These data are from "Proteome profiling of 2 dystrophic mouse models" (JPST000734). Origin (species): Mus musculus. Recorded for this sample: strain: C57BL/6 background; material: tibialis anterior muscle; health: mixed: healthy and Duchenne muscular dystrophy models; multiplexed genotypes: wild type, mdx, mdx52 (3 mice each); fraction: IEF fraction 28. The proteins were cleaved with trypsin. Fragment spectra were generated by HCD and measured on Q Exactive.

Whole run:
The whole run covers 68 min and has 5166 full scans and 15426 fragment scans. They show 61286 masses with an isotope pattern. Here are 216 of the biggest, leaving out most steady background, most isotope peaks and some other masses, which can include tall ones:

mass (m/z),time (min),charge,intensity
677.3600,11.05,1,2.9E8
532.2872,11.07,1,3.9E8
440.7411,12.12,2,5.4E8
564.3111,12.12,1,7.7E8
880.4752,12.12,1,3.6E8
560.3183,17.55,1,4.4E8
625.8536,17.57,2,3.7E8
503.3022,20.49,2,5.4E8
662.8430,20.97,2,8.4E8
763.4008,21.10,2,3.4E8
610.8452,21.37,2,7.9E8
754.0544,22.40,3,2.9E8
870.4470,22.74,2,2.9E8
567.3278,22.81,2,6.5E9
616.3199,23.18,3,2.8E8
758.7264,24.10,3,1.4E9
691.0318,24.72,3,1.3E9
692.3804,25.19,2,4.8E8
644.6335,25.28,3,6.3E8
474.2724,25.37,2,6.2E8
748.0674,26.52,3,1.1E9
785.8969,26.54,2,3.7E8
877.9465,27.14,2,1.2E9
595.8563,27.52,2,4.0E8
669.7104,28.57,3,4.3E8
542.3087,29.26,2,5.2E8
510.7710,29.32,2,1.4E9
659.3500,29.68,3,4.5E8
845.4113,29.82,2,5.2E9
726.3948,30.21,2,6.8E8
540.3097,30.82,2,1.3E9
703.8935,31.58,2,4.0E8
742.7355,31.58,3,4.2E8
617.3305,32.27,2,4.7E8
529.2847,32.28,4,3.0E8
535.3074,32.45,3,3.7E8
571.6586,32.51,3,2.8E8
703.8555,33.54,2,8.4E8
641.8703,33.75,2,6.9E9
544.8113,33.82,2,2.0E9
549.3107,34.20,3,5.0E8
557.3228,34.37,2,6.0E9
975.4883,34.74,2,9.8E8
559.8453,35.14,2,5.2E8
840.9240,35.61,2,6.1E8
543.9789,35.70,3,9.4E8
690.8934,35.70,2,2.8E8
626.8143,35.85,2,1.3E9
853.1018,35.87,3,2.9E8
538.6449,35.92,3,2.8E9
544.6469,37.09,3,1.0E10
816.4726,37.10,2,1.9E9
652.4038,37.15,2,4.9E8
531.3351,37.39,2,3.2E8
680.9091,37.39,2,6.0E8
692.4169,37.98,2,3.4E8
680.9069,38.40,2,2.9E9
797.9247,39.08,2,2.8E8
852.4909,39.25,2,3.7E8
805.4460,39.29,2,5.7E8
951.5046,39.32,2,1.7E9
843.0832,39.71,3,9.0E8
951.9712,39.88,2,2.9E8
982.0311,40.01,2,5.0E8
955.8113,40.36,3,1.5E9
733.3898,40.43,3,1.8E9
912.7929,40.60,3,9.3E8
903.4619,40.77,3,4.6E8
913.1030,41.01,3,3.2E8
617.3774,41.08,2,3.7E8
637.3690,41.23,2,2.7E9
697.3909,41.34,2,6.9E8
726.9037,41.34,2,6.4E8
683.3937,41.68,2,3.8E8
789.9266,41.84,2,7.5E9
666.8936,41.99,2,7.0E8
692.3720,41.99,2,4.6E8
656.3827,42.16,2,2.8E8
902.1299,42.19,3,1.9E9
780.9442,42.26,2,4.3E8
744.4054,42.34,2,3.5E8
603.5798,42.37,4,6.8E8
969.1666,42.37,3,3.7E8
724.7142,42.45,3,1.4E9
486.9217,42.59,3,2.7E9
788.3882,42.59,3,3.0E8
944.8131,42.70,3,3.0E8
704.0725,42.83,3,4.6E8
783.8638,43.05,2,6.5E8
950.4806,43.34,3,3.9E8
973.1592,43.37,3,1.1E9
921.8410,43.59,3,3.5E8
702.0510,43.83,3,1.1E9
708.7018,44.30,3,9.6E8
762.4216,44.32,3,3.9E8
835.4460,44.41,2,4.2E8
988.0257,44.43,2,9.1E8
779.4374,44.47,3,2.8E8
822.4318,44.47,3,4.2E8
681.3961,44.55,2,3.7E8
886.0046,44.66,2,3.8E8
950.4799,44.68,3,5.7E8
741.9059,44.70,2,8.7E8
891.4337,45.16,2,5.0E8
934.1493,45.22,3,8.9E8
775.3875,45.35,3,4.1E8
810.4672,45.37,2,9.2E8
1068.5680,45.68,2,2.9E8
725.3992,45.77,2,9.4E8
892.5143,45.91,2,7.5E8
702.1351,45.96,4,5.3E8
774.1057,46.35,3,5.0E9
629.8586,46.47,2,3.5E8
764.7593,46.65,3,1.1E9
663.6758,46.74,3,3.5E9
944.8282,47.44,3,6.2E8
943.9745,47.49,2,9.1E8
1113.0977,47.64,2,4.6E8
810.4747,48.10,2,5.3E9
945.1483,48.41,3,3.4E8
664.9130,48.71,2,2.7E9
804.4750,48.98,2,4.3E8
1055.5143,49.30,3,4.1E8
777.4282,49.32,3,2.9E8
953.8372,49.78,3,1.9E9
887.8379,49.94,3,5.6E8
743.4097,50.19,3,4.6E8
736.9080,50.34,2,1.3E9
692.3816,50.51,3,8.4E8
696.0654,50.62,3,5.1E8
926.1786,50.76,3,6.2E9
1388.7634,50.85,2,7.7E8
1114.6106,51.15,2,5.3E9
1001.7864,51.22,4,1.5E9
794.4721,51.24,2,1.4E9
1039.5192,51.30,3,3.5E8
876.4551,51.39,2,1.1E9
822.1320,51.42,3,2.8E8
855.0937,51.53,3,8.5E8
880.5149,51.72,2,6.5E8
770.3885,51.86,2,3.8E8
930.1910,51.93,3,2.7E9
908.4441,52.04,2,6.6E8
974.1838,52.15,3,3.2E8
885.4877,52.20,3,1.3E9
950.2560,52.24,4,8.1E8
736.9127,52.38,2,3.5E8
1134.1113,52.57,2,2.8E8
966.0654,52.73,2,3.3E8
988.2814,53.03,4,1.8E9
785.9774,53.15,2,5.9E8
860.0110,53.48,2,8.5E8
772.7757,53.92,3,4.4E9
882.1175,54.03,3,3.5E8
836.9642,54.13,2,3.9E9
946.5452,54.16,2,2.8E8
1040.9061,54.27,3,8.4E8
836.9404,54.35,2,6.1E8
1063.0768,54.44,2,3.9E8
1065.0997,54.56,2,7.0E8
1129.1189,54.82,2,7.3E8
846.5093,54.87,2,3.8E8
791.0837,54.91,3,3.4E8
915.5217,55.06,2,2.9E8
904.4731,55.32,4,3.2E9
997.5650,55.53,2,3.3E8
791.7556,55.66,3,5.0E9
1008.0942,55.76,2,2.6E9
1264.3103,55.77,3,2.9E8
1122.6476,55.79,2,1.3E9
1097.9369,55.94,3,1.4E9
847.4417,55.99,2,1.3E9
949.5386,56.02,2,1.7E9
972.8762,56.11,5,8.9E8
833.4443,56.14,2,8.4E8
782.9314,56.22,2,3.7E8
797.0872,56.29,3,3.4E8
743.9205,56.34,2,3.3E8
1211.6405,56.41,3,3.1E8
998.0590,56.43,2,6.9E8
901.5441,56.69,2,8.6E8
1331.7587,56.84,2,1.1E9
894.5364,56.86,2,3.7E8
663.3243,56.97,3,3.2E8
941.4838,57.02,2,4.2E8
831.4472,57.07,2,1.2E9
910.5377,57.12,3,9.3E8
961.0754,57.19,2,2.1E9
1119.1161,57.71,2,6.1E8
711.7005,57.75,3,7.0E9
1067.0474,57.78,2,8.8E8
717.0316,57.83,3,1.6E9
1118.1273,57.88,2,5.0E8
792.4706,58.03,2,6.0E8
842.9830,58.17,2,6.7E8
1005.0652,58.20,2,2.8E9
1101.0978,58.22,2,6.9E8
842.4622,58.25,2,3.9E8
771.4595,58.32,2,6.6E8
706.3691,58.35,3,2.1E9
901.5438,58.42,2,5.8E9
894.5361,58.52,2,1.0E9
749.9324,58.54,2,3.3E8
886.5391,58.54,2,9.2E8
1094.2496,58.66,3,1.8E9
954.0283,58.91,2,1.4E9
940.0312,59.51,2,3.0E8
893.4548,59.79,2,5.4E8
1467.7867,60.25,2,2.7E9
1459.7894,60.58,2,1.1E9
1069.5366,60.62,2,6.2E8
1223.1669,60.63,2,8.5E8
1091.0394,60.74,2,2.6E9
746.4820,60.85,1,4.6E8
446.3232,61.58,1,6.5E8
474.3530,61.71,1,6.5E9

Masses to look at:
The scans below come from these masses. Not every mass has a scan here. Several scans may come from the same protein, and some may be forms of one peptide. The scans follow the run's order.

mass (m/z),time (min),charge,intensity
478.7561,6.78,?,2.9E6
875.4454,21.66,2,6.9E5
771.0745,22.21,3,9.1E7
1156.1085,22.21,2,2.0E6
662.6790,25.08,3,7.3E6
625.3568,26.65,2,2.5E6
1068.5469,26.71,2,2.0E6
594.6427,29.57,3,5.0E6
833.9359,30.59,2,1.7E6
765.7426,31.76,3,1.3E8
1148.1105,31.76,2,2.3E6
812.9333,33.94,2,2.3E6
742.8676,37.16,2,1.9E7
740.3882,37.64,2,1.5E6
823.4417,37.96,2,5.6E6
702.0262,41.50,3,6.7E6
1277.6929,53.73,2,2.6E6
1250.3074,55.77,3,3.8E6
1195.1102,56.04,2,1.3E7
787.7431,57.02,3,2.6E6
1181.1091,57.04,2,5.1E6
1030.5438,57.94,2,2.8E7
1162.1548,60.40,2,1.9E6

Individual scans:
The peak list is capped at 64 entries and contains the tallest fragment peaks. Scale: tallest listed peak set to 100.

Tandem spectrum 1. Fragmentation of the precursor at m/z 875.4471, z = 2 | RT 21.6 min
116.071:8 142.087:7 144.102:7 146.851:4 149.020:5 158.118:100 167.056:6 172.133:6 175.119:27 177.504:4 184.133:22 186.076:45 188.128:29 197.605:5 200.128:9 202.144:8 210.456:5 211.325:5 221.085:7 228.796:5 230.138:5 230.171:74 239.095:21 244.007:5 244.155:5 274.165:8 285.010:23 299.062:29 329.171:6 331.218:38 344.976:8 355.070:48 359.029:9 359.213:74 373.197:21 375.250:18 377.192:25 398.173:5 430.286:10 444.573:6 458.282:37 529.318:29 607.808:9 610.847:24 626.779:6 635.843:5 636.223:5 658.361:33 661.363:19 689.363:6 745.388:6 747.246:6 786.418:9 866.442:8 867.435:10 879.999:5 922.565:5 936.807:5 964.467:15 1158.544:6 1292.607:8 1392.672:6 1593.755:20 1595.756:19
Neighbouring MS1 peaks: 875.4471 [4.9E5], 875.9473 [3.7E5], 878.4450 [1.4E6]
Annotated peaks:
m/z 175.119: y1 +R
m/z 661.363: y6
m/z 964.467: y9 +SSE
m/z 1292.607: y12 +AEQ
m/z 359.213: b1 +(+229.16)-E
m/z 458.282: b2 +V
m/z 529.318: b3 +A
m/z 658.361: b4 +E
m/z 786.418: b5 +Q
m/z 1158.544: b9-H2O
m/z 331.218: a1
m/z 430.286: a2
m/z 866.442: precursor-H2O++
m/z 230.171: intact tag
Sequence: (+229.16)-EVAEQSSESVQTAR, 80% / other, 20%

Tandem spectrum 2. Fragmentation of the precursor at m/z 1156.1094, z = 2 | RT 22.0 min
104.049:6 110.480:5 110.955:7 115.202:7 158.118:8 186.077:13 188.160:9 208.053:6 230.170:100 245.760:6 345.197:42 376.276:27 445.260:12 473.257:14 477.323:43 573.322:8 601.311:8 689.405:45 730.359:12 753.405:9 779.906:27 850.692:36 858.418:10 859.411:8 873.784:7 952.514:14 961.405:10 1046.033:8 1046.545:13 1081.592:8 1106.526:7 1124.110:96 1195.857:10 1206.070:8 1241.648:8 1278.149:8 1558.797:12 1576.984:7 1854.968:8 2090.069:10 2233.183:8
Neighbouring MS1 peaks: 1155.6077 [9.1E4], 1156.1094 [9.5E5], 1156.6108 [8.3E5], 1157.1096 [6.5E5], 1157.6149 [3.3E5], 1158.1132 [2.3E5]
Annotated peaks:
m/z 376.276: y1 +K(+229.16)
m/z 477.323: y2 +T
m/z 753.405: y4 +M(+15.99)E
m/z 345.197: b1 +(+229.16)-D
m/z 473.257: b2 +Q
m/z 601.311: b3 +Q
m/z 730.359: b4 +E
m/z 858.418: b5 +Q
m/z 1558.797: b9
m/z 779.906: b9++
m/z 689.405: y4-CH4SO
m/z 445.260: a2
m/z 573.322: a3
m/z 1124.110: precursor-CH4SO++
m/z 230.170: intact tag
Sequence: (+229.16)-DQQEQVK(+229.16)EDM(+15.99)ETK(+229.16), 99%

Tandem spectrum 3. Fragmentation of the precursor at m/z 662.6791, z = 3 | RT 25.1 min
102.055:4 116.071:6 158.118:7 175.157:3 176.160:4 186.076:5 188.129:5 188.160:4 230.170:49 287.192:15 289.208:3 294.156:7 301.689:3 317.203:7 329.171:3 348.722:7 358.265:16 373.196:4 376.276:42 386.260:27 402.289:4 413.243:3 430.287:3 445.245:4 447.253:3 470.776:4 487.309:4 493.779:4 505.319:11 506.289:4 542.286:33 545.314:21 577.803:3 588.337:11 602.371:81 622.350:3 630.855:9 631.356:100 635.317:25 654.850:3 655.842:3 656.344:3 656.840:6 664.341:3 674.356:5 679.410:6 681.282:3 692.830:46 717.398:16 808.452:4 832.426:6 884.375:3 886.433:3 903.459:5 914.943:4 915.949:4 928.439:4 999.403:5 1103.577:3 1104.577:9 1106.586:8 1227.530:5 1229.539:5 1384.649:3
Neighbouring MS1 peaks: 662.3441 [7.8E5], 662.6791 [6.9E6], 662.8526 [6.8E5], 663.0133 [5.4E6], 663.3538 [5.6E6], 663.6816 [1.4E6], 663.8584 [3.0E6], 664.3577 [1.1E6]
Annotated peaks:
m/z 376.276: y1 +K(+229.16)
m/z 505.319: y2 +E
m/z 602.371: y3 +P
m/z 301.689: y3++
m/z 717.398: y4 +D
m/z 832.426: y5 +D
m/z 903.459: y6 +A
m/z 287.192: b1 +(+229.16)-G
m/z 386.260: b2 +V
m/z 348.722: b5++ +PGR
m/z 413.243: b6++ +E
m/z 542.286: b8++ +E(+14.02)D
m/z 577.803: b9++ +A
m/z 635.317: b10++ +D
m/z 1384.649: b11 +D
m/z 692.830: b11++
m/z 487.309: y2-H2O
m/z 886.433: y6-NH3
m/z 679.410: b5-NH3
m/z 808.452: b6-NH3
m/z 358.265: a2
m/z 102.055: imm(E)
m/z 230.170: intact tag
Sequence: (+229.16)-GVPGREE(+14.02)DADDPEK(+229.16), 70% / (+229.16)-GVPGREED(+14.02)ADDPEK(+229.16), 15%

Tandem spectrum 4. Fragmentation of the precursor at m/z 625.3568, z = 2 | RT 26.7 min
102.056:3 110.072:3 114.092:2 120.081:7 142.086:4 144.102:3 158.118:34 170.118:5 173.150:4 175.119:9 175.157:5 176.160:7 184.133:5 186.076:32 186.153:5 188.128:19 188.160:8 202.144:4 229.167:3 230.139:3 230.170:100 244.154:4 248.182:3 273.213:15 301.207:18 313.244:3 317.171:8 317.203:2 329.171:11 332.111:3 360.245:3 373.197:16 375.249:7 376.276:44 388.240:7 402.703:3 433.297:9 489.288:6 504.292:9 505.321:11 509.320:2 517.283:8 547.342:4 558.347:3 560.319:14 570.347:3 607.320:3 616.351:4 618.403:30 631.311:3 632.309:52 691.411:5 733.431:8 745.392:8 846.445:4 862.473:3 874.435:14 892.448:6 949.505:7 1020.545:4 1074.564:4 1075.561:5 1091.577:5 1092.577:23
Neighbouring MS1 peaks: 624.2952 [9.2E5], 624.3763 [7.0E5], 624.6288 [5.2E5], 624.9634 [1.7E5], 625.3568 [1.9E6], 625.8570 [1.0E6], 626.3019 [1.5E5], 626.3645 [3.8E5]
Annotated peaks:
m/z 376.276: y1 +K(+229.16)
m/z 505.321: y2 +E
m/z 618.403: y3 +I
m/z 733.431: y4 +D
m/z 862.473: y5 +E
m/z 949.505: y6 +S
m/z 301.207: b1 +(+229.16)-A
m/z 388.240: b2 +S
m/z 517.283: b3 +E
m/z 632.309: b4 +D
m/z 745.392: b5 +I
m/z 874.435: b6 +E
m/z 273.213: a1
m/z 360.245: a2
m/z 489.288: a3
m/z 846.445: a6
m/z 616.351: precursor-H2O++
m/z 332.111: int(SED)
m/z 102.056: imm(E)
m/z 230.170: intact tag
Sequence: (+229.16)-ASEDIEK(+229.16), 98%

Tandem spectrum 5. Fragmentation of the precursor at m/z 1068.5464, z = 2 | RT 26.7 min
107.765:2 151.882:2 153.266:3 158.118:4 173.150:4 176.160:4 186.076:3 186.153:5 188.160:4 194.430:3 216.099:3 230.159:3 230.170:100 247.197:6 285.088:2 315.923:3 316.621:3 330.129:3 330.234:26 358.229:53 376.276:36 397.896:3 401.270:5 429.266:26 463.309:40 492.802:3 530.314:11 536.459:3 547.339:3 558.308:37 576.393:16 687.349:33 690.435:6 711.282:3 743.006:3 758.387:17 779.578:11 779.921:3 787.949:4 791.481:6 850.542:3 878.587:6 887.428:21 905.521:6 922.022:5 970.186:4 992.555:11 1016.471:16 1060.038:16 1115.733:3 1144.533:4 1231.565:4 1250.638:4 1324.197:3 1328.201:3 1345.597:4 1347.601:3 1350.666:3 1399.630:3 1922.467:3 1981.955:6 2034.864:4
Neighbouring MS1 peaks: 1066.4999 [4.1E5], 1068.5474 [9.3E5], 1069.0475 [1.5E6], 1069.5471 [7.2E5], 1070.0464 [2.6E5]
Annotated peaks:
m/z 376.276: y1 +K(+229.16)
m/z 463.309: y2 +S
m/z 576.393: y3 +L
m/z 690.435: y4 +N
m/z 791.481: y5 +T
m/z 905.521: y6 +N
m/z 992.555: y7 +S
m/z 358.229: b1 +(+229.16)-Q
m/z 429.266: b2 +A
m/z 558.308: b3 +E
m/z 687.349: b4 +E
m/z 758.387: b5 +A
m/z 887.428: b6 +E
m/z 1016.471: b7 +E
m/z 1144.533: b8 +Q
m/z 1231.565: b9 +S
m/z 1345.597: b10 +N
m/z 330.234: a1
m/z 401.270: a2
m/z 530.314: a3
m/z 1060.038: precursor-NH3++
m/z 216.099: int(QS)
m/z 330.129: int(AEE)
m/z 230.170: intact tag
Sequence: (+229.16)-QAEEAEEQSNTNLSK(+229.16), 99%

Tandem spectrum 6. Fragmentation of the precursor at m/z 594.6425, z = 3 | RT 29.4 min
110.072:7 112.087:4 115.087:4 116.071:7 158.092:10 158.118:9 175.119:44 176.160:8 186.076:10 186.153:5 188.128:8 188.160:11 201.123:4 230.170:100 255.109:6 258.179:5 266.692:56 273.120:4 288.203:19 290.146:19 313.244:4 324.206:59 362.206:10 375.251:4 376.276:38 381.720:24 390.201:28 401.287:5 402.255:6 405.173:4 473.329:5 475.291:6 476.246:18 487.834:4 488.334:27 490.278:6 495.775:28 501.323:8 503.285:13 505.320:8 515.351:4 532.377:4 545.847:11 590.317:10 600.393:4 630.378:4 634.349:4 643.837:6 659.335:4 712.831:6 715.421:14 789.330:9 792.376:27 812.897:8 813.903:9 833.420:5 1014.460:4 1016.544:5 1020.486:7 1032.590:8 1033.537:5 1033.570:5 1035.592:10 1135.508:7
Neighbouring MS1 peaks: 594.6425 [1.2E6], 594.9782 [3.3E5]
Annotated peaks:
m/z 376.276: y1 +K(+229.16)
m/z 532.377: y2 +R
m/z 266.692: y2++
m/z 324.206: y3++ +D
m/z 381.720: y4++ +D
m/z 495.775: y6++ +LD
m/z 390.201: b1 +(+229.16)-C(+57.02)
m/z 503.285: b2 +L
m/z 590.317: b3 +S
m/z 792.376: b5 +SD
m/z 1020.486: b7 +LD
m/z 1135.508: b8 +D
m/z 515.351: y2-NH3
m/z 258.179: y2-NH3++
m/z 630.378: y3-NH3
m/z 659.335: b4-H2O
m/z 362.206: a1
m/z 475.291: a2
m/z 201.123: int(LS)
m/z 112.087: imm(R-NH3)
m/z 230.170: intact tag
Sequence: (+229.16)-C(+57.02)LSSDLDDDRK(+229.16), 99%

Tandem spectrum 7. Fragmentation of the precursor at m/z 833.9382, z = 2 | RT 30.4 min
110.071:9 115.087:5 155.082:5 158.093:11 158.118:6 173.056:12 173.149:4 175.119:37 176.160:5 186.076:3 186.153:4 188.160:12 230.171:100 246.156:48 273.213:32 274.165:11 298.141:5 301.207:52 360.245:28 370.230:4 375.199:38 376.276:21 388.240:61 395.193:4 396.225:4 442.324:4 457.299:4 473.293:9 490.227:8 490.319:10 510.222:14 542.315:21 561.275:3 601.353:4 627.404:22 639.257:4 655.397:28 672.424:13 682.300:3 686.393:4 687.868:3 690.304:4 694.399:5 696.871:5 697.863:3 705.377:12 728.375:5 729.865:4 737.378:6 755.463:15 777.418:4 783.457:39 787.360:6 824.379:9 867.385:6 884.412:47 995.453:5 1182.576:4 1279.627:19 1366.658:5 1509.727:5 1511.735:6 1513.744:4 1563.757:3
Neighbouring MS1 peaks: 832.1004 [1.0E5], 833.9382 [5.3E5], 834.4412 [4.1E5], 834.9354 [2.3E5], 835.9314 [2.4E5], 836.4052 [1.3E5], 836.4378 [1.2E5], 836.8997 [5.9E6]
Annotated peaks:
m/z 175.119: y1 +R
m/z 246.156: y2 +A
m/z 375.199: y3 +E
m/z 490.227: y4 +D
m/z 690.304: y6 +AE
m/z 787.360: y7 +P
m/z 884.412: y8 +P
m/z 1182.576: y11 +GLQ
m/z 1279.627: y12 +P
m/z 1366.658: y13 +S
m/z 301.207: b1 +(+229.16)-A
m/z 388.240: b2 +S
m/z 542.315: b4 +PG
m/z 655.397: b5 +L
m/z 783.457: b6 +Q
m/z 158.093: y1-NH3
m/z 867.385: y8-NH3
m/z 995.453: y9-NH3
m/z 370.230: b2-H2O
m/z 273.213: a1
m/z 360.245: a2
m/z 457.299: a3
m/z 627.404: a5
m/z 755.463: a6
m/z 155.082: int(PG)
m/z 298.141: int(PAE)
m/z 395.193: int(PPAE)
m/z 396.225: int(PGLQ)
m/z 510.222: int(PPAED)
m/z 230.171: intact tag
Sequence: (+229.16)-ASPGLQPPAEDEAR, 99%

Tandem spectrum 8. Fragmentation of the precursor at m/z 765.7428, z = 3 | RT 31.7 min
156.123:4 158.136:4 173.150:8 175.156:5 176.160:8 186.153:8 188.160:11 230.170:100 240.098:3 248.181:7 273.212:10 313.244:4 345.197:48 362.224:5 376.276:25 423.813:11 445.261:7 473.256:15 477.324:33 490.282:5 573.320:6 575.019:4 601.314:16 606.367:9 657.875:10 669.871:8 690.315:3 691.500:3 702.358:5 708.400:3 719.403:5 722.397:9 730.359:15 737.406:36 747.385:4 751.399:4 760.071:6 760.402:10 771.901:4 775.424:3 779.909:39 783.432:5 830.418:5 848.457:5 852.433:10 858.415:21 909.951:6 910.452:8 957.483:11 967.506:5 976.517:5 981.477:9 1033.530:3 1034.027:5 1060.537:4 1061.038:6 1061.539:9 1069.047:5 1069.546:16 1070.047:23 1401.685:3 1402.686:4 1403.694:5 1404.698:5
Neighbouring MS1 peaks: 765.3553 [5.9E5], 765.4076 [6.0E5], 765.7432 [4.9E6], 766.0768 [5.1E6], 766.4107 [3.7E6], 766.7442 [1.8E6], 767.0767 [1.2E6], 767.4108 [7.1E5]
Against scan 2, this peptide measures about 16.00 Da lighter. Shared peaks include scan 2's b1, b2, b3, b4, b5, b9++, y1 and y2. Moved by the same mass: that scan's y4 to 737.406.
Annotated peaks:
m/z 376.276: y1 +K(+229.16)
m/z 477.324: y2 +T
m/z 606.367: y3 +E
m/z 737.406: y4 +M
m/z 852.433: y5 +D
m/z 981.477: y6 +E
m/z 669.871: y7++ +K(+229.16)
m/z 719.403: y8++ +V
m/z 783.432: y9++ +Q
m/z 345.197: b1 +(+229.16)-D
m/z 473.256: b2 +Q
m/z 601.314: b3 +Q
m/z 730.359: b4 +E
m/z 858.415: b5 +Q
m/z 957.483: b6 +V
m/z 657.875: b7++ +K(+229.16)
m/z 722.397: b8++ +E
m/z 779.909: b9++ +D
m/z 909.951: b11++ +ME
m/z 967.506: y12-NH3++
m/z 445.261: a2
m/z 573.320: a3
m/z 702.358: a4
m/z 830.418: a5
m/z 760.071: precursor-NH3+++
m/z 230.170: intact tag
m/z 760.402: precursor-NH3+++ isotope
m/z 910.452: b11++ isotope
Sequence: (+229.16)-DQQEQVK(+229.16)EDMETK(+229.16), 99%

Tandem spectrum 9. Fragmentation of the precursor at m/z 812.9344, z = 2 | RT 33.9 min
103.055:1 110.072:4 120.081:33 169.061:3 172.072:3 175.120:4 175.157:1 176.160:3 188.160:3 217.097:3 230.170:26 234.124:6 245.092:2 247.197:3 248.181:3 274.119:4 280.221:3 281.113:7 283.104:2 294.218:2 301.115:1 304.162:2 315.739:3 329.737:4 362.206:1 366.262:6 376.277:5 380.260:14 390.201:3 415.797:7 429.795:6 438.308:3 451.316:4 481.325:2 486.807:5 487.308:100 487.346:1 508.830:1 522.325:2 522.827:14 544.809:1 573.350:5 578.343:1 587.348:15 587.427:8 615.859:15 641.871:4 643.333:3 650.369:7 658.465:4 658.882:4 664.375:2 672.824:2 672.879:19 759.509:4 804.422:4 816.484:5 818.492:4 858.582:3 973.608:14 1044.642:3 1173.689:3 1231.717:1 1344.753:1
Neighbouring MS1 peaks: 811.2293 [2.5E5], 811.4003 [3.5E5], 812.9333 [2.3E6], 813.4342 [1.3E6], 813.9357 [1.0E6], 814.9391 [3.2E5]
Annotated peaks:
m/z 281.113: y2 +FD
m/z 587.427: b1 +(+229.16)-K(+229.16)
m/z 658.465: b2 +A
m/z 759.509: b3 +T
m/z 858.582: b4 +V
m/z 973.608: b5 +D
m/z 487.308: b5++
m/z 1044.642: b6 +A
m/z 522.827: b6++
m/z 1173.689: b7 +E
m/z 587.348: b7++
m/z 615.859: b8++ +G
m/z 1344.753: b9 +N
m/z 672.879: b9++
m/z 578.343: b7-H2O++
m/z 804.422: precursor-NH3++
m/z 172.072: int(GN)
m/z 283.104: int(EGN-H2O)
m/z 301.115: int(EGN)
m/z 120.081: imm(F)
m/z 230.170: intact tag
Sequence: (+229.16)-K(+229.16)ATVDAEGNFD, 99%

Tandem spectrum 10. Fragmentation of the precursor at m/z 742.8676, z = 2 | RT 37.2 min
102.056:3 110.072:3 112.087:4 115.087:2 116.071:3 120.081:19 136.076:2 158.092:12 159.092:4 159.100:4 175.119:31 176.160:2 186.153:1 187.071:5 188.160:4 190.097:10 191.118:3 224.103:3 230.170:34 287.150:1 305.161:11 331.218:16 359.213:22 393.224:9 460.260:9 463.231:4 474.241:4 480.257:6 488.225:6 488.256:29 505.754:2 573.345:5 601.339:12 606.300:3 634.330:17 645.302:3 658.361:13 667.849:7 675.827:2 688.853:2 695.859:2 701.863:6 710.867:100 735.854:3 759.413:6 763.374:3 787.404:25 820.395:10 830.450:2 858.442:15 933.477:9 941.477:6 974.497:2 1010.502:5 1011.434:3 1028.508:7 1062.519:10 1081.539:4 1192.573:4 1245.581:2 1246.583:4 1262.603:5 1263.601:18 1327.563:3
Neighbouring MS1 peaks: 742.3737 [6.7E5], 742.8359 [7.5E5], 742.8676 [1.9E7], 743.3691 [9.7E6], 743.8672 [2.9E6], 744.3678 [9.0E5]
Annotated peaks:
m/z 175.119: y1 +R
m/z 393.224: y3 +AF
m/z 480.257: y4 +S
m/z 359.213: b1 +(+229.16)-E
m/z 488.256: b2 +E
m/z 601.339: b3 +L
m/z 658.361: b4 +G
m/z 787.404: b5 +E
m/z 858.442: b6 +A
m/z 158.092: y1-NH3
m/z 305.161: y2-NH3
m/z 463.231: y4-NH3
m/z 634.330: y6-CH4SO
m/z 763.374: y7-CH4SO
m/z 820.395: y8-CH4SO
m/z 933.477: y9-CH4SO
m/z 1062.519: y10-CH4SO
m/z 941.477: b7-CH4SO
m/z 1028.508: b8-CH4SO
m/z 331.218: a1
m/z 460.260: a2
m/z 573.345: a3
m/z 759.413: a5
m/z 830.450: a6
m/z 710.867: precursor-CH4SO++
m/z 187.071: int(GE)
m/z 102.056: imm(E)
m/z 112.087: imm(R-NH3)
m/z 120.081: imm(F)
m/z 230.170: intact tag
Sequence: (+229.16)-EELGEAM(+15.99)SAFR, 99%

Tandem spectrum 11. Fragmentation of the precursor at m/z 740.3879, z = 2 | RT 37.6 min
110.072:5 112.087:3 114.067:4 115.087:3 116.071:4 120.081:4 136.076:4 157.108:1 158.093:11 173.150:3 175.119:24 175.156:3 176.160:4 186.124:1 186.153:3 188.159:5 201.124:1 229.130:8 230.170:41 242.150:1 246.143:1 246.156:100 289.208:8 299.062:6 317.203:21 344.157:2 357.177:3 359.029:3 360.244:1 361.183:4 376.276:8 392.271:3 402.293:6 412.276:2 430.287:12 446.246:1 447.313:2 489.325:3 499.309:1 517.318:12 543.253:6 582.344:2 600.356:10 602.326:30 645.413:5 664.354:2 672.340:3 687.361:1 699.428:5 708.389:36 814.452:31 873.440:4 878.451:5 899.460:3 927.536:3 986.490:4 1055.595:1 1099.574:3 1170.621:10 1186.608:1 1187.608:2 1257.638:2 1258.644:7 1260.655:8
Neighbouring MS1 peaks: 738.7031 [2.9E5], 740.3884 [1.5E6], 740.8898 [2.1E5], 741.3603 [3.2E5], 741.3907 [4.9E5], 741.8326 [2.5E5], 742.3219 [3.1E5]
Annotated peaks:
m/z 175.119: y1 +R
m/z 246.156: y2 +A
m/z 361.183: y3 +D
m/z 602.326: y5 +LQ
m/z 317.203: b1 +(+229.16)-S
m/z 430.287: b2 +L
m/z 517.318: b3 +S
m/z 664.354: b4 +M(+15.99)
m/z 878.451: b6 +VD
m/z 157.108: y1-H2O
m/z 158.093: y1-NH3
m/z 229.130: y2-NH3
m/z 344.157: y3-NH3
m/z 899.460: y8-CH4SO
m/z 986.490: y9-CH4SO
m/z 1099.574: y10-CH4SO
m/z 412.276: b2-H2O
m/z 499.309: b3-H2O
m/z 600.356: b4-CH4SO
m/z 699.428: b5-CH4SO
m/z 814.452: b6-CH4SO
m/z 927.536: b7-CH4SO
m/z 1055.595: b8-CH4SO
m/z 1170.621: b9-CH4SO
m/z 289.208: a1
m/z 402.293: a2
m/z 489.325: a3
m/z 708.389: precursor-CH4SO++
m/z 201.124: int(LS)
m/z 242.150: int(LQ)
m/z 357.177: int(DLQ)
m/z 112.087: imm(R-NH3)
m/z 230.170: intact tag
Sequence: (+229.16)-SLSM(+15.99)VDLQDAR, 99%

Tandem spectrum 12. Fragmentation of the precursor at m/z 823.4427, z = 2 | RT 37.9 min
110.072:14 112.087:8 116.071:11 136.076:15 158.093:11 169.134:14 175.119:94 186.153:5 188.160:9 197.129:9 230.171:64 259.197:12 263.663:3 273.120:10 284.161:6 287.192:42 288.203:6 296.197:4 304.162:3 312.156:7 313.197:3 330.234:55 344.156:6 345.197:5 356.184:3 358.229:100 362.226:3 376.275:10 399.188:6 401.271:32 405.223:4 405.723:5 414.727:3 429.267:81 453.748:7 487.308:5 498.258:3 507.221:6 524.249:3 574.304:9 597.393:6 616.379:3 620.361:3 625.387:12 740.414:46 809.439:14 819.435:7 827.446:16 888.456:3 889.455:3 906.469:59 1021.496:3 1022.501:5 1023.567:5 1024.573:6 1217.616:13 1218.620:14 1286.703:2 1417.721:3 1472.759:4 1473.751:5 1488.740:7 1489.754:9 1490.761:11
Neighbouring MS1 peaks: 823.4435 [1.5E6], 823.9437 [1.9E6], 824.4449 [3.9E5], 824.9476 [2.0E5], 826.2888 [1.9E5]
Annotated peaks:
m/z 175.119: y1 +R
m/z 524.249: y4 +YAD
m/z 819.435: y7 +PVV
m/z 906.469: y8 +S
m/z 1021.496: y9 +D
m/z 1217.616: y11 +PV
m/z 287.192: b1 +(+229.16)-G
m/z 358.229: b2 +A
m/z 429.267: b3 +A
m/z 625.387: b5 +PV
m/z 740.414: b6 +D
m/z 827.446: b7 +S
m/z 1023.567: b9 +PV
m/z 158.093: y1-NH3
m/z 273.120: y2-NH3
m/z 344.156: y3-NH3
m/z 507.221: y4-NH3
m/z 888.456: y8-H2O
m/z 809.439: b7-H2O
m/z 259.197: a1
m/z 330.234: a2
m/z 401.271: a3
m/z 597.393: a5
m/z 169.134: int(PV-CO)
m/z 197.129: int(PV)
m/z 284.161: int(SPV)
m/z 296.197: int(PVV)
m/z 312.156: int(PVD)
m/z 399.188: int(PVDS)
m/z 112.087: imm(R-NH3)
m/z 136.076: imm(Y)
m/z 230.171: intact tag
m/z 889.455: y8-H2O isotope
m/z 1024.573: b9 isotope
m/z 1218.620: y11 isotope
Sequence: (+229.16)-GAAPVDSPVVYADR, 99%

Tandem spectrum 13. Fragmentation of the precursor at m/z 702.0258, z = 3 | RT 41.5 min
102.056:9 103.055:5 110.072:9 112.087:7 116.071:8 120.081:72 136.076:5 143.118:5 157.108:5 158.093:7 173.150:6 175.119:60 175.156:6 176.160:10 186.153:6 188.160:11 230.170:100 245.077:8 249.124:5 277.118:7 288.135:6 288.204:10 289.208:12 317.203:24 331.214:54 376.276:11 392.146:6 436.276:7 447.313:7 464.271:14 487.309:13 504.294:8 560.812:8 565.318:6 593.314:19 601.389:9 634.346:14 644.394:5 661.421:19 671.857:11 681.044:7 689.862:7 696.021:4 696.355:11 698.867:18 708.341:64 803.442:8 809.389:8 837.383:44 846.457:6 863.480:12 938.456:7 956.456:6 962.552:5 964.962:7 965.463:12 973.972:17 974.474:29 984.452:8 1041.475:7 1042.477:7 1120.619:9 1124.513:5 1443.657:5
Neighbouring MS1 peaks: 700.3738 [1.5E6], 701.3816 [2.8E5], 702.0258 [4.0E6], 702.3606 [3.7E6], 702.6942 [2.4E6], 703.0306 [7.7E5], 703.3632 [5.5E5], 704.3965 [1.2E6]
Annotated peaks:
m/z 175.119: y1 +R
m/z 661.421: y3 +K(+229.16)E
m/z 331.214: y3++
m/z 863.480: y5 +SD
m/z 962.552: y6 +V
m/z 1120.619: y8 +GT
m/z 560.812: y8++
m/z 634.346: y9++ +F
m/z 698.867: y10++ +E
m/z 317.203: b1 +(+229.16)-S
m/z 464.271: b2 +F
m/z 593.314: b3 +E
m/z 708.341: b4 +D
m/z 837.383: b5 +E
m/z 984.452: b6 +F
m/z 1041.475: b7 +G
m/z 1443.657: b11
m/z 157.108: y1-H2O
m/z 158.093: y1-NH3
m/z 644.394: y3-NH3
m/z 846.457: y5-NH3
m/z 689.862: y10-H2O++
m/z 1124.513: b8-H2O
m/z 289.208: a1
m/z 436.276: a2
m/z 565.318: a3
m/z 809.389: a5
m/z 956.456: a6
m/z 696.021: precursor-H2O+++
m/z 696.355: precursor-NH3+++
m/z 245.077: int(ED)
m/z 249.124: int(FE-CO)
m/z 277.118: int(FE)
m/z 392.146: int(FED)
m/z 487.309: int(K(+229.16)E)
m/z 102.056: imm(E)
m/z 112.087: imm(R-NH3)
m/z 120.081: imm(F)
m/z 230.170: intact tag
m/z 1042.477: b7 isotope
Sequence: (+229.16)-SFEDEFGTVSDK(+229.16)ER, 99%

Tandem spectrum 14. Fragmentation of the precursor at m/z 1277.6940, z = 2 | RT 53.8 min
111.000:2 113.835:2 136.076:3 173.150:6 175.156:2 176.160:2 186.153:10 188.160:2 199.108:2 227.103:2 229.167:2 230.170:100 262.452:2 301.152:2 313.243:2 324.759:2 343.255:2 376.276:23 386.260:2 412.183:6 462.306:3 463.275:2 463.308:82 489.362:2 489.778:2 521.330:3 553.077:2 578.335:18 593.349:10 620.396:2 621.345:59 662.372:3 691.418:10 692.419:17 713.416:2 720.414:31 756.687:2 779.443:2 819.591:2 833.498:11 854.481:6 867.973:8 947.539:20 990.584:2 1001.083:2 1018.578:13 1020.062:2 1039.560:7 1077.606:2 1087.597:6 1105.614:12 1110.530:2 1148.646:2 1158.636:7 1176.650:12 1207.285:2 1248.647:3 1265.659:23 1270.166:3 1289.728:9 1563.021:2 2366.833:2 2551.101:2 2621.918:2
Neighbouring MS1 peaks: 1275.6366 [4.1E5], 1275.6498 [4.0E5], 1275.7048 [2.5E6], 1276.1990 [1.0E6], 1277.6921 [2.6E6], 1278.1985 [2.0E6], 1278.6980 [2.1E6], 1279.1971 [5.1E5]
Annotated peaks:
m/z 376.276: y1 +K(+229.16)
m/z 463.308: y2 +S
m/z 578.335: y3 +D
m/z 691.418: y4 +I
m/z 854.481: y5 +Y
m/z 1039.560: y7 +GQ
m/z 1265.659: y9 +PE
m/z 621.345: b2 +(+229.16)-YK(+100.02)
m/z 720.414: b3 +V
m/z 833.498: b4 +L
m/z 947.539: b5 +N
m/z 1018.578: b6 +A
m/z 1105.614: b7 +S
m/z 1176.650: b8 +A
m/z 1289.728: b9 +I
m/z 1087.597: b7-H2O
m/z 1158.636: b8-H2O
m/z 593.349: a2
m/z 692.419: a3
m/z 990.584: a6
m/z 1148.646: a8
m/z 199.108: int(PE-CO)
m/z 227.103: int(PE)
m/z 412.183: int(PEGQ)
m/z 136.076: imm(Y)
m/z 230.170: intact tag
Sequence: (+229.16)-YK(+100.02)VLNASAIPEGQYIDSK(+229.16), 90%

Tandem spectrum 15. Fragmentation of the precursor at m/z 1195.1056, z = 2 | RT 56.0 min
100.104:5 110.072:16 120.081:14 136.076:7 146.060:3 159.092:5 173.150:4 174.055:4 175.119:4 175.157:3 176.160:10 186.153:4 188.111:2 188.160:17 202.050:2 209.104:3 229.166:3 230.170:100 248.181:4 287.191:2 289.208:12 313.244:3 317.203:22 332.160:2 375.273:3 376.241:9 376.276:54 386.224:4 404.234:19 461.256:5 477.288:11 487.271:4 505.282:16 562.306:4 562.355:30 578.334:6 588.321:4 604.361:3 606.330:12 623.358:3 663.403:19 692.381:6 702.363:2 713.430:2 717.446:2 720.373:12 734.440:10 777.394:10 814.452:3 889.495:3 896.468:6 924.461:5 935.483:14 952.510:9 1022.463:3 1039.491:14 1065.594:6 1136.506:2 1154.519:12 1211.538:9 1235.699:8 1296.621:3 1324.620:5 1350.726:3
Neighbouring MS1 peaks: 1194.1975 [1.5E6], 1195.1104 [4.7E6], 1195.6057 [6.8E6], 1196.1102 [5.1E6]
Annotated peaks:
m/z 376.276: y1 +K(+229.16)
m/z 562.355: y2 +W
m/z 663.403: y3 +T
m/z 734.440: y4 +A
m/z 952.510: y5 +W(+31.99)
m/z 1065.594: y6 +I
m/z 1235.699: y8 +GI
m/z 1350.726: y9 +D
m/z 317.203: b1 +(+229.16)-S
m/z 404.234: b2 +S
m/z 505.282: b3 +T
m/z 606.330: b4 +T
m/z 720.373: b5 +N
m/z 777.394: b6 +G
m/z 924.461: b7 +F
m/z 1039.491: b8 +D
m/z 1154.519: b9 +D
m/z 1211.538: b10 +G
m/z 1324.620: b11 +I
m/z 935.483: y5-NH3
m/z 386.224: b2-H2O
m/z 487.271: b3-H2O
m/z 588.321: b4-H2O
m/z 702.363: b5-H2O
m/z 1022.463: b8-NH3
m/z 1136.506: b9-H2O
m/z 289.208: a1
m/z 376.241: a2
m/z 477.288: a3
m/z 578.334: a4
m/z 692.381: a5
m/z 896.468: a7
m/z 1296.621: a11
m/z 332.160: int(IW(+31.99))
m/z 120.081: imm(F)
m/z 159.092: imm(W)
m/z 230.170: intact tag
Sequence: (+229.16)-SSTTNGFDDGIIW(+31.99)ATWK(+229.16), 90%

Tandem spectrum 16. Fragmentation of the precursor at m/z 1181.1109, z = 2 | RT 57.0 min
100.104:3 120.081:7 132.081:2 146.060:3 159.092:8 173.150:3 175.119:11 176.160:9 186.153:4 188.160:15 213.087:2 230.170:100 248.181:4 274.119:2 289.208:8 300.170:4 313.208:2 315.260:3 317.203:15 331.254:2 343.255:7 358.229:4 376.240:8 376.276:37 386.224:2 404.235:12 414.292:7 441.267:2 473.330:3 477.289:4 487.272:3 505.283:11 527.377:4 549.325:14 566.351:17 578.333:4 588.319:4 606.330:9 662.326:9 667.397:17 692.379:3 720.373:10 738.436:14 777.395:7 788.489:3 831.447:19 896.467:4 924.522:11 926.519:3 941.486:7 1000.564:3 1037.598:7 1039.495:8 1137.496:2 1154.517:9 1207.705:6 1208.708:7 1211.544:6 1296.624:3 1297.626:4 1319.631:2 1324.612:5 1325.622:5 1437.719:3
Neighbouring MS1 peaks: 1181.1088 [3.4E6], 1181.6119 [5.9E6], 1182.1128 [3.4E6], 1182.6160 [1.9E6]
Against scan 15, the neutral mass is about 27.99 Da lighter. Recurring here: that scan's b4, b5, b6, b8, b9, b10, b11 and y1. Moved by the same mass: that scan's y5 to 924.522, y6 to 1037.598, y8 to 1207.705.
Annotated peaks:
m/z 376.276: y1 +K(+229.16)
m/z 566.351: y2 +W(+3.99)
m/z 667.397: y3 +T
m/z 738.436: y4 +A
m/z 924.522: y5 +W
m/z 1037.598: y6 +I
m/z 1207.705: y8 +GI
m/z 317.203: b1 +(+229.16)-S
m/z 404.235: b2 +S
m/z 505.283: b3 +T
m/z 606.330: b4 +T
m/z 720.373: b5 +N
m/z 777.395: b6 +G
m/z 1039.495: b8 +FD
m/z 1154.517: b9 +D
m/z 1211.544: b10 +G
m/z 1324.612: b11 +I
m/z 1437.719: b12 +I
m/z 549.325: y2-NH3
m/z 386.224: b2-H2O
m/z 487.272: b3-H2O
m/z 588.319: b4-H2O
m/z 1137.496: b9-NH3
m/z 289.208: a1
m/z 376.240: a2
m/z 477.289: a3
m/z 578.333: a4
m/z 692.379: a5
m/z 1296.624: a11
m/z 300.170: int(IW)
m/z 120.081: imm(F)
m/z 159.092: imm(W)
m/z 230.170: intact tag
m/z 1208.708: y8 isotope
m/z 1297.626: a11 isotope
m/z 1325.622: b11 isotope
Sequence: (+229.16)-SSTTNGFDDGIIWATW(+3.99)K(+229.16), 90%

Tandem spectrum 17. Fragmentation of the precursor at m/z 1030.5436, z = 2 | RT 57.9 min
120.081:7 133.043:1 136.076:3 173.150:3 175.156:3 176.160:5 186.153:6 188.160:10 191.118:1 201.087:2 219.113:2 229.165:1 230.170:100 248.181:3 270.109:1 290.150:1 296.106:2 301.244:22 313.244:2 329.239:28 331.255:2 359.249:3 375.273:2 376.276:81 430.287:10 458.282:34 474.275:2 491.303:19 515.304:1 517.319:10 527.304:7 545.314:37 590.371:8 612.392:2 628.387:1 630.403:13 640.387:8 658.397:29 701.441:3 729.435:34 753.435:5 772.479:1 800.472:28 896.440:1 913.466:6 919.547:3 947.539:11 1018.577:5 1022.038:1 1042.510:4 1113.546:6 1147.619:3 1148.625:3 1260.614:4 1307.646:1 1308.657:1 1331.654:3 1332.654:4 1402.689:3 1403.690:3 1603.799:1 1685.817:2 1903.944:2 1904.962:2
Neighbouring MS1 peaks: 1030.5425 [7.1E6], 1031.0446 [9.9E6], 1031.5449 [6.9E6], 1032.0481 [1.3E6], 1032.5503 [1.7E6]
Annotated peaks:
m/z 376.276: y1 +K(+229.16)
m/z 491.303: y2 +D
m/z 590.371: y3 +V
m/z 753.435: y4 +Y
m/z 913.466: y5 +C(+57.02)
m/z 1042.510: y6 +E
m/z 1113.546: y7 +A
m/z 1260.614: y8 +F
m/z 1331.654: y9 +A
m/z 1402.689: y10 +A
m/z 329.239: b1 +(+229.16)-V
m/z 458.282: b2 +E
m/z 545.314: b3 +S
m/z 658.397: b4 +L
m/z 729.435: b5 +A
m/z 800.472: b6 +A
m/z 947.539: b7 +F
m/z 1018.577: b8 +A
m/z 1147.619: b9 +E
m/z 1307.646: b10 +C(+57.02)
m/z 359.249: y1-NH3
m/z 474.275: y2-NH3
m/z 896.440: y5-NH3
m/z 527.304: b3-H2O
m/z 640.387: b4-H2O
m/z 301.244: a1
m/z 430.287: a2
m/z 517.319: a3
m/z 630.403: a4
m/z 701.441: a5
m/z 772.479: a6
m/z 919.547: a7
m/z 1022.038: precursor-NH3++
m/z 191.118: int(AF-CO)
m/z 201.087: int(AE)
m/z 219.113: int(AF)
m/z 290.150: int(AAF)
m/z 120.081: imm(F)
m/z 133.043: imm(C(cam))
m/z 136.076: imm(Y)
m/z 230.170: intact tag
m/z 1148.625: b9 isotope
m/z 1308.657: b10 isotope
m/z 1332.654: y9 isotope
m/z 1403.690: y10 isotope
Sequence: (+229.16)-VESLAAFAEC(+57.02)YVDK(+229.16), 99%

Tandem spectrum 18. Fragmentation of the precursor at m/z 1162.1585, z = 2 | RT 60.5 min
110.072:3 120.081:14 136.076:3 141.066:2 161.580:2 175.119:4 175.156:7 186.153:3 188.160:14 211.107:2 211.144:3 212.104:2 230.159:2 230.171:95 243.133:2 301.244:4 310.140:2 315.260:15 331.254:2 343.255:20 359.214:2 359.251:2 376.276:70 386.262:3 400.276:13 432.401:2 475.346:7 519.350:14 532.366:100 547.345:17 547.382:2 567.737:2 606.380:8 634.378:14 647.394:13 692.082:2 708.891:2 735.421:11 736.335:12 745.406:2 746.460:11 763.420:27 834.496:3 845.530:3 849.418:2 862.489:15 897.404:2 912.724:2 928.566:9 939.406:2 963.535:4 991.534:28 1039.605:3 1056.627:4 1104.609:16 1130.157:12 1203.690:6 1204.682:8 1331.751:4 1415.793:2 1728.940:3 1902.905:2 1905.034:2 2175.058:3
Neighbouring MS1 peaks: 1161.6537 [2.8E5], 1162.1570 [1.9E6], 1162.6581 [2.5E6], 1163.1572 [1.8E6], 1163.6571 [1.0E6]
Annotated peaks:
m/z 376.276: y1 +K(+229.16)
m/z 475.346: y2 +V
m/z 532.366: y3 +G
m/z 647.394: y4 +D
m/z 746.460: y5 +V
m/z 845.530: y6 +V
m/z 343.255: b1 +(+229.16)-L
m/z 400.276: b2 +G
m/z 547.345: b3 +F
m/z 634.378: b4 +S
m/z 763.420: b5 +E
m/z 862.489: b6 +V
m/z 991.534: b7 +E
m/z 1104.609: b8 +L
m/z 1203.690: b9 +V
m/z 1331.751: b10 +Q
m/z 359.251: y1-NH3
m/z 928.566: y7-CH4SO
m/z 1056.627: y8-CH4SO
m/z 745.406: b5-H2O
m/z 315.260: a1
m/z 519.350: a3
m/z 606.380: a4
m/z 735.421: a5
m/z 834.496: a6
m/z 963.535: a7
m/z 1130.157: precursor-CH4SO++
m/z 243.133: int(EL)
m/z 120.081: imm(F)
m/z 230.171: intact tag
Sequence: (+229.16)-LGFSEVELVQM(+15.99)VVDGVK(+229.16), 99%

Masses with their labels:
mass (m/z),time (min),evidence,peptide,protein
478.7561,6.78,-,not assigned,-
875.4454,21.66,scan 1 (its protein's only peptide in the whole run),(+229.16)-EVAEQSSESVQTAR (uncertain),"Epn2, if the peptide is right (rests on one peptide)"
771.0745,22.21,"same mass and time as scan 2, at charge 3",(+229.16)-DQQEQVK(+229.16)EDM(+15.99)ETK(+229.16),Ryr1 (or a close relative)
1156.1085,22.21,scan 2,(+229.16)-DQQEQVK(+229.16)EDM(+15.99)ETK(+229.16),Ryr1 (or a close relative)
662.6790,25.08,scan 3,(+229.16)-GVPGREE(+14.02)DADDPEK(+229.16) (site uncertain),Ryr1
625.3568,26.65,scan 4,(+229.16)-ASEDIEK(+229.16),Ryr1 (or a close relative)
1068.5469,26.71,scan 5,(+229.16)-QAEEAEEQSNTNLSK(+229.16),Myh2
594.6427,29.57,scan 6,(+229.16)-C(+57.02)LSSDLDDDRK(+229.16),Lmcd1
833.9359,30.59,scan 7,(+229.16)-ASPGLQPPAEDEAR,Ryr1
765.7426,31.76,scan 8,(+229.16)-DQQEQVK(+229.16)EDMETK(+229.16),Ryr1 (or a close relative)
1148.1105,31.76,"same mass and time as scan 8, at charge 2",(+229.16)-DQQEQVK(+229.16)EDMETK(+229.16),Ryr1 (or a close relative)
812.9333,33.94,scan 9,(+229.16)-K(+229.16)ATVDAEGNFD,Ryr1
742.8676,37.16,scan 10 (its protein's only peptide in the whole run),(+229.16)-EELGEAM(+15.99)SAFR,Nudt16 (rests on one peptide)
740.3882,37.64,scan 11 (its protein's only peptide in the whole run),(+229.16)-SLSM(+15.99)VDLQDAR,Dab2ip (rests on one peptide)
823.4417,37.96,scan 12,(+229.16)-GAAPVDSPVVYADR,Lmcd1
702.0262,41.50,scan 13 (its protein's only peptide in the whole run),(+229.16)-SFEDEFGTVSDK(+229.16)ER,Crnkl1 (rests on one peptide)
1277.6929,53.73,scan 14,(+229.16)-YK(+100.02)VLNASAIPEGQYIDSK(+229.16),Myh2
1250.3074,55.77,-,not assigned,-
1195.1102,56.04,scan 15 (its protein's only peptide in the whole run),(+229.16)-SSTTNGFDDGIIW(+31.99)ATWK(+229.16),Fgg (rests on one peptide)
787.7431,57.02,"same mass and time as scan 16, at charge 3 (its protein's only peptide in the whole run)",(+229.16)-SSTTNGFDDGIIWATW(+3.99)K(+229.16),Fgg (rests on one peptide)
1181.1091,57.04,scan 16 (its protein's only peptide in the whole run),(+229.16)-SSTTNGFDDGIIWATW(+3.99)K(+229.16),Fgg (rests on one peptide)
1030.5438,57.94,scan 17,(+229.16)-VESLAAFAEC(+57.02)YVDK(+229.16),Ryr1
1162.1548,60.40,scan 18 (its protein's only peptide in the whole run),(+229.16)-LGFSEVELVQM(+15.99)VVDGVK(+229.16),Ckb (rests on one peptide)

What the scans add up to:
- Scans 2, 3, 4, 7, 8, 9 and 17: 6 peptides of Ryanodine receptor 1 (Ryr1, E9PZQ0). These scans cover residues 1312-1325, 1956-1969, 2727-2737, 3100-3106, 3579-3592 and 4943-4955 of its 5035 residues. 2 of the peptides could also come from a close relative.
- Scans 5 and 14: 2 peptides of Myosin-2 (Myh2, G3UW82). These scans cover residues 729-746 and 1888-1902 of its 1942 residues.
- Scans 6 and 12: 2 peptides of LIM and cysteine-rich domains protein 1 (Lmcd1, Q8VEE1). These scans cover residues 58-68 and 248-261 of its 365 residues.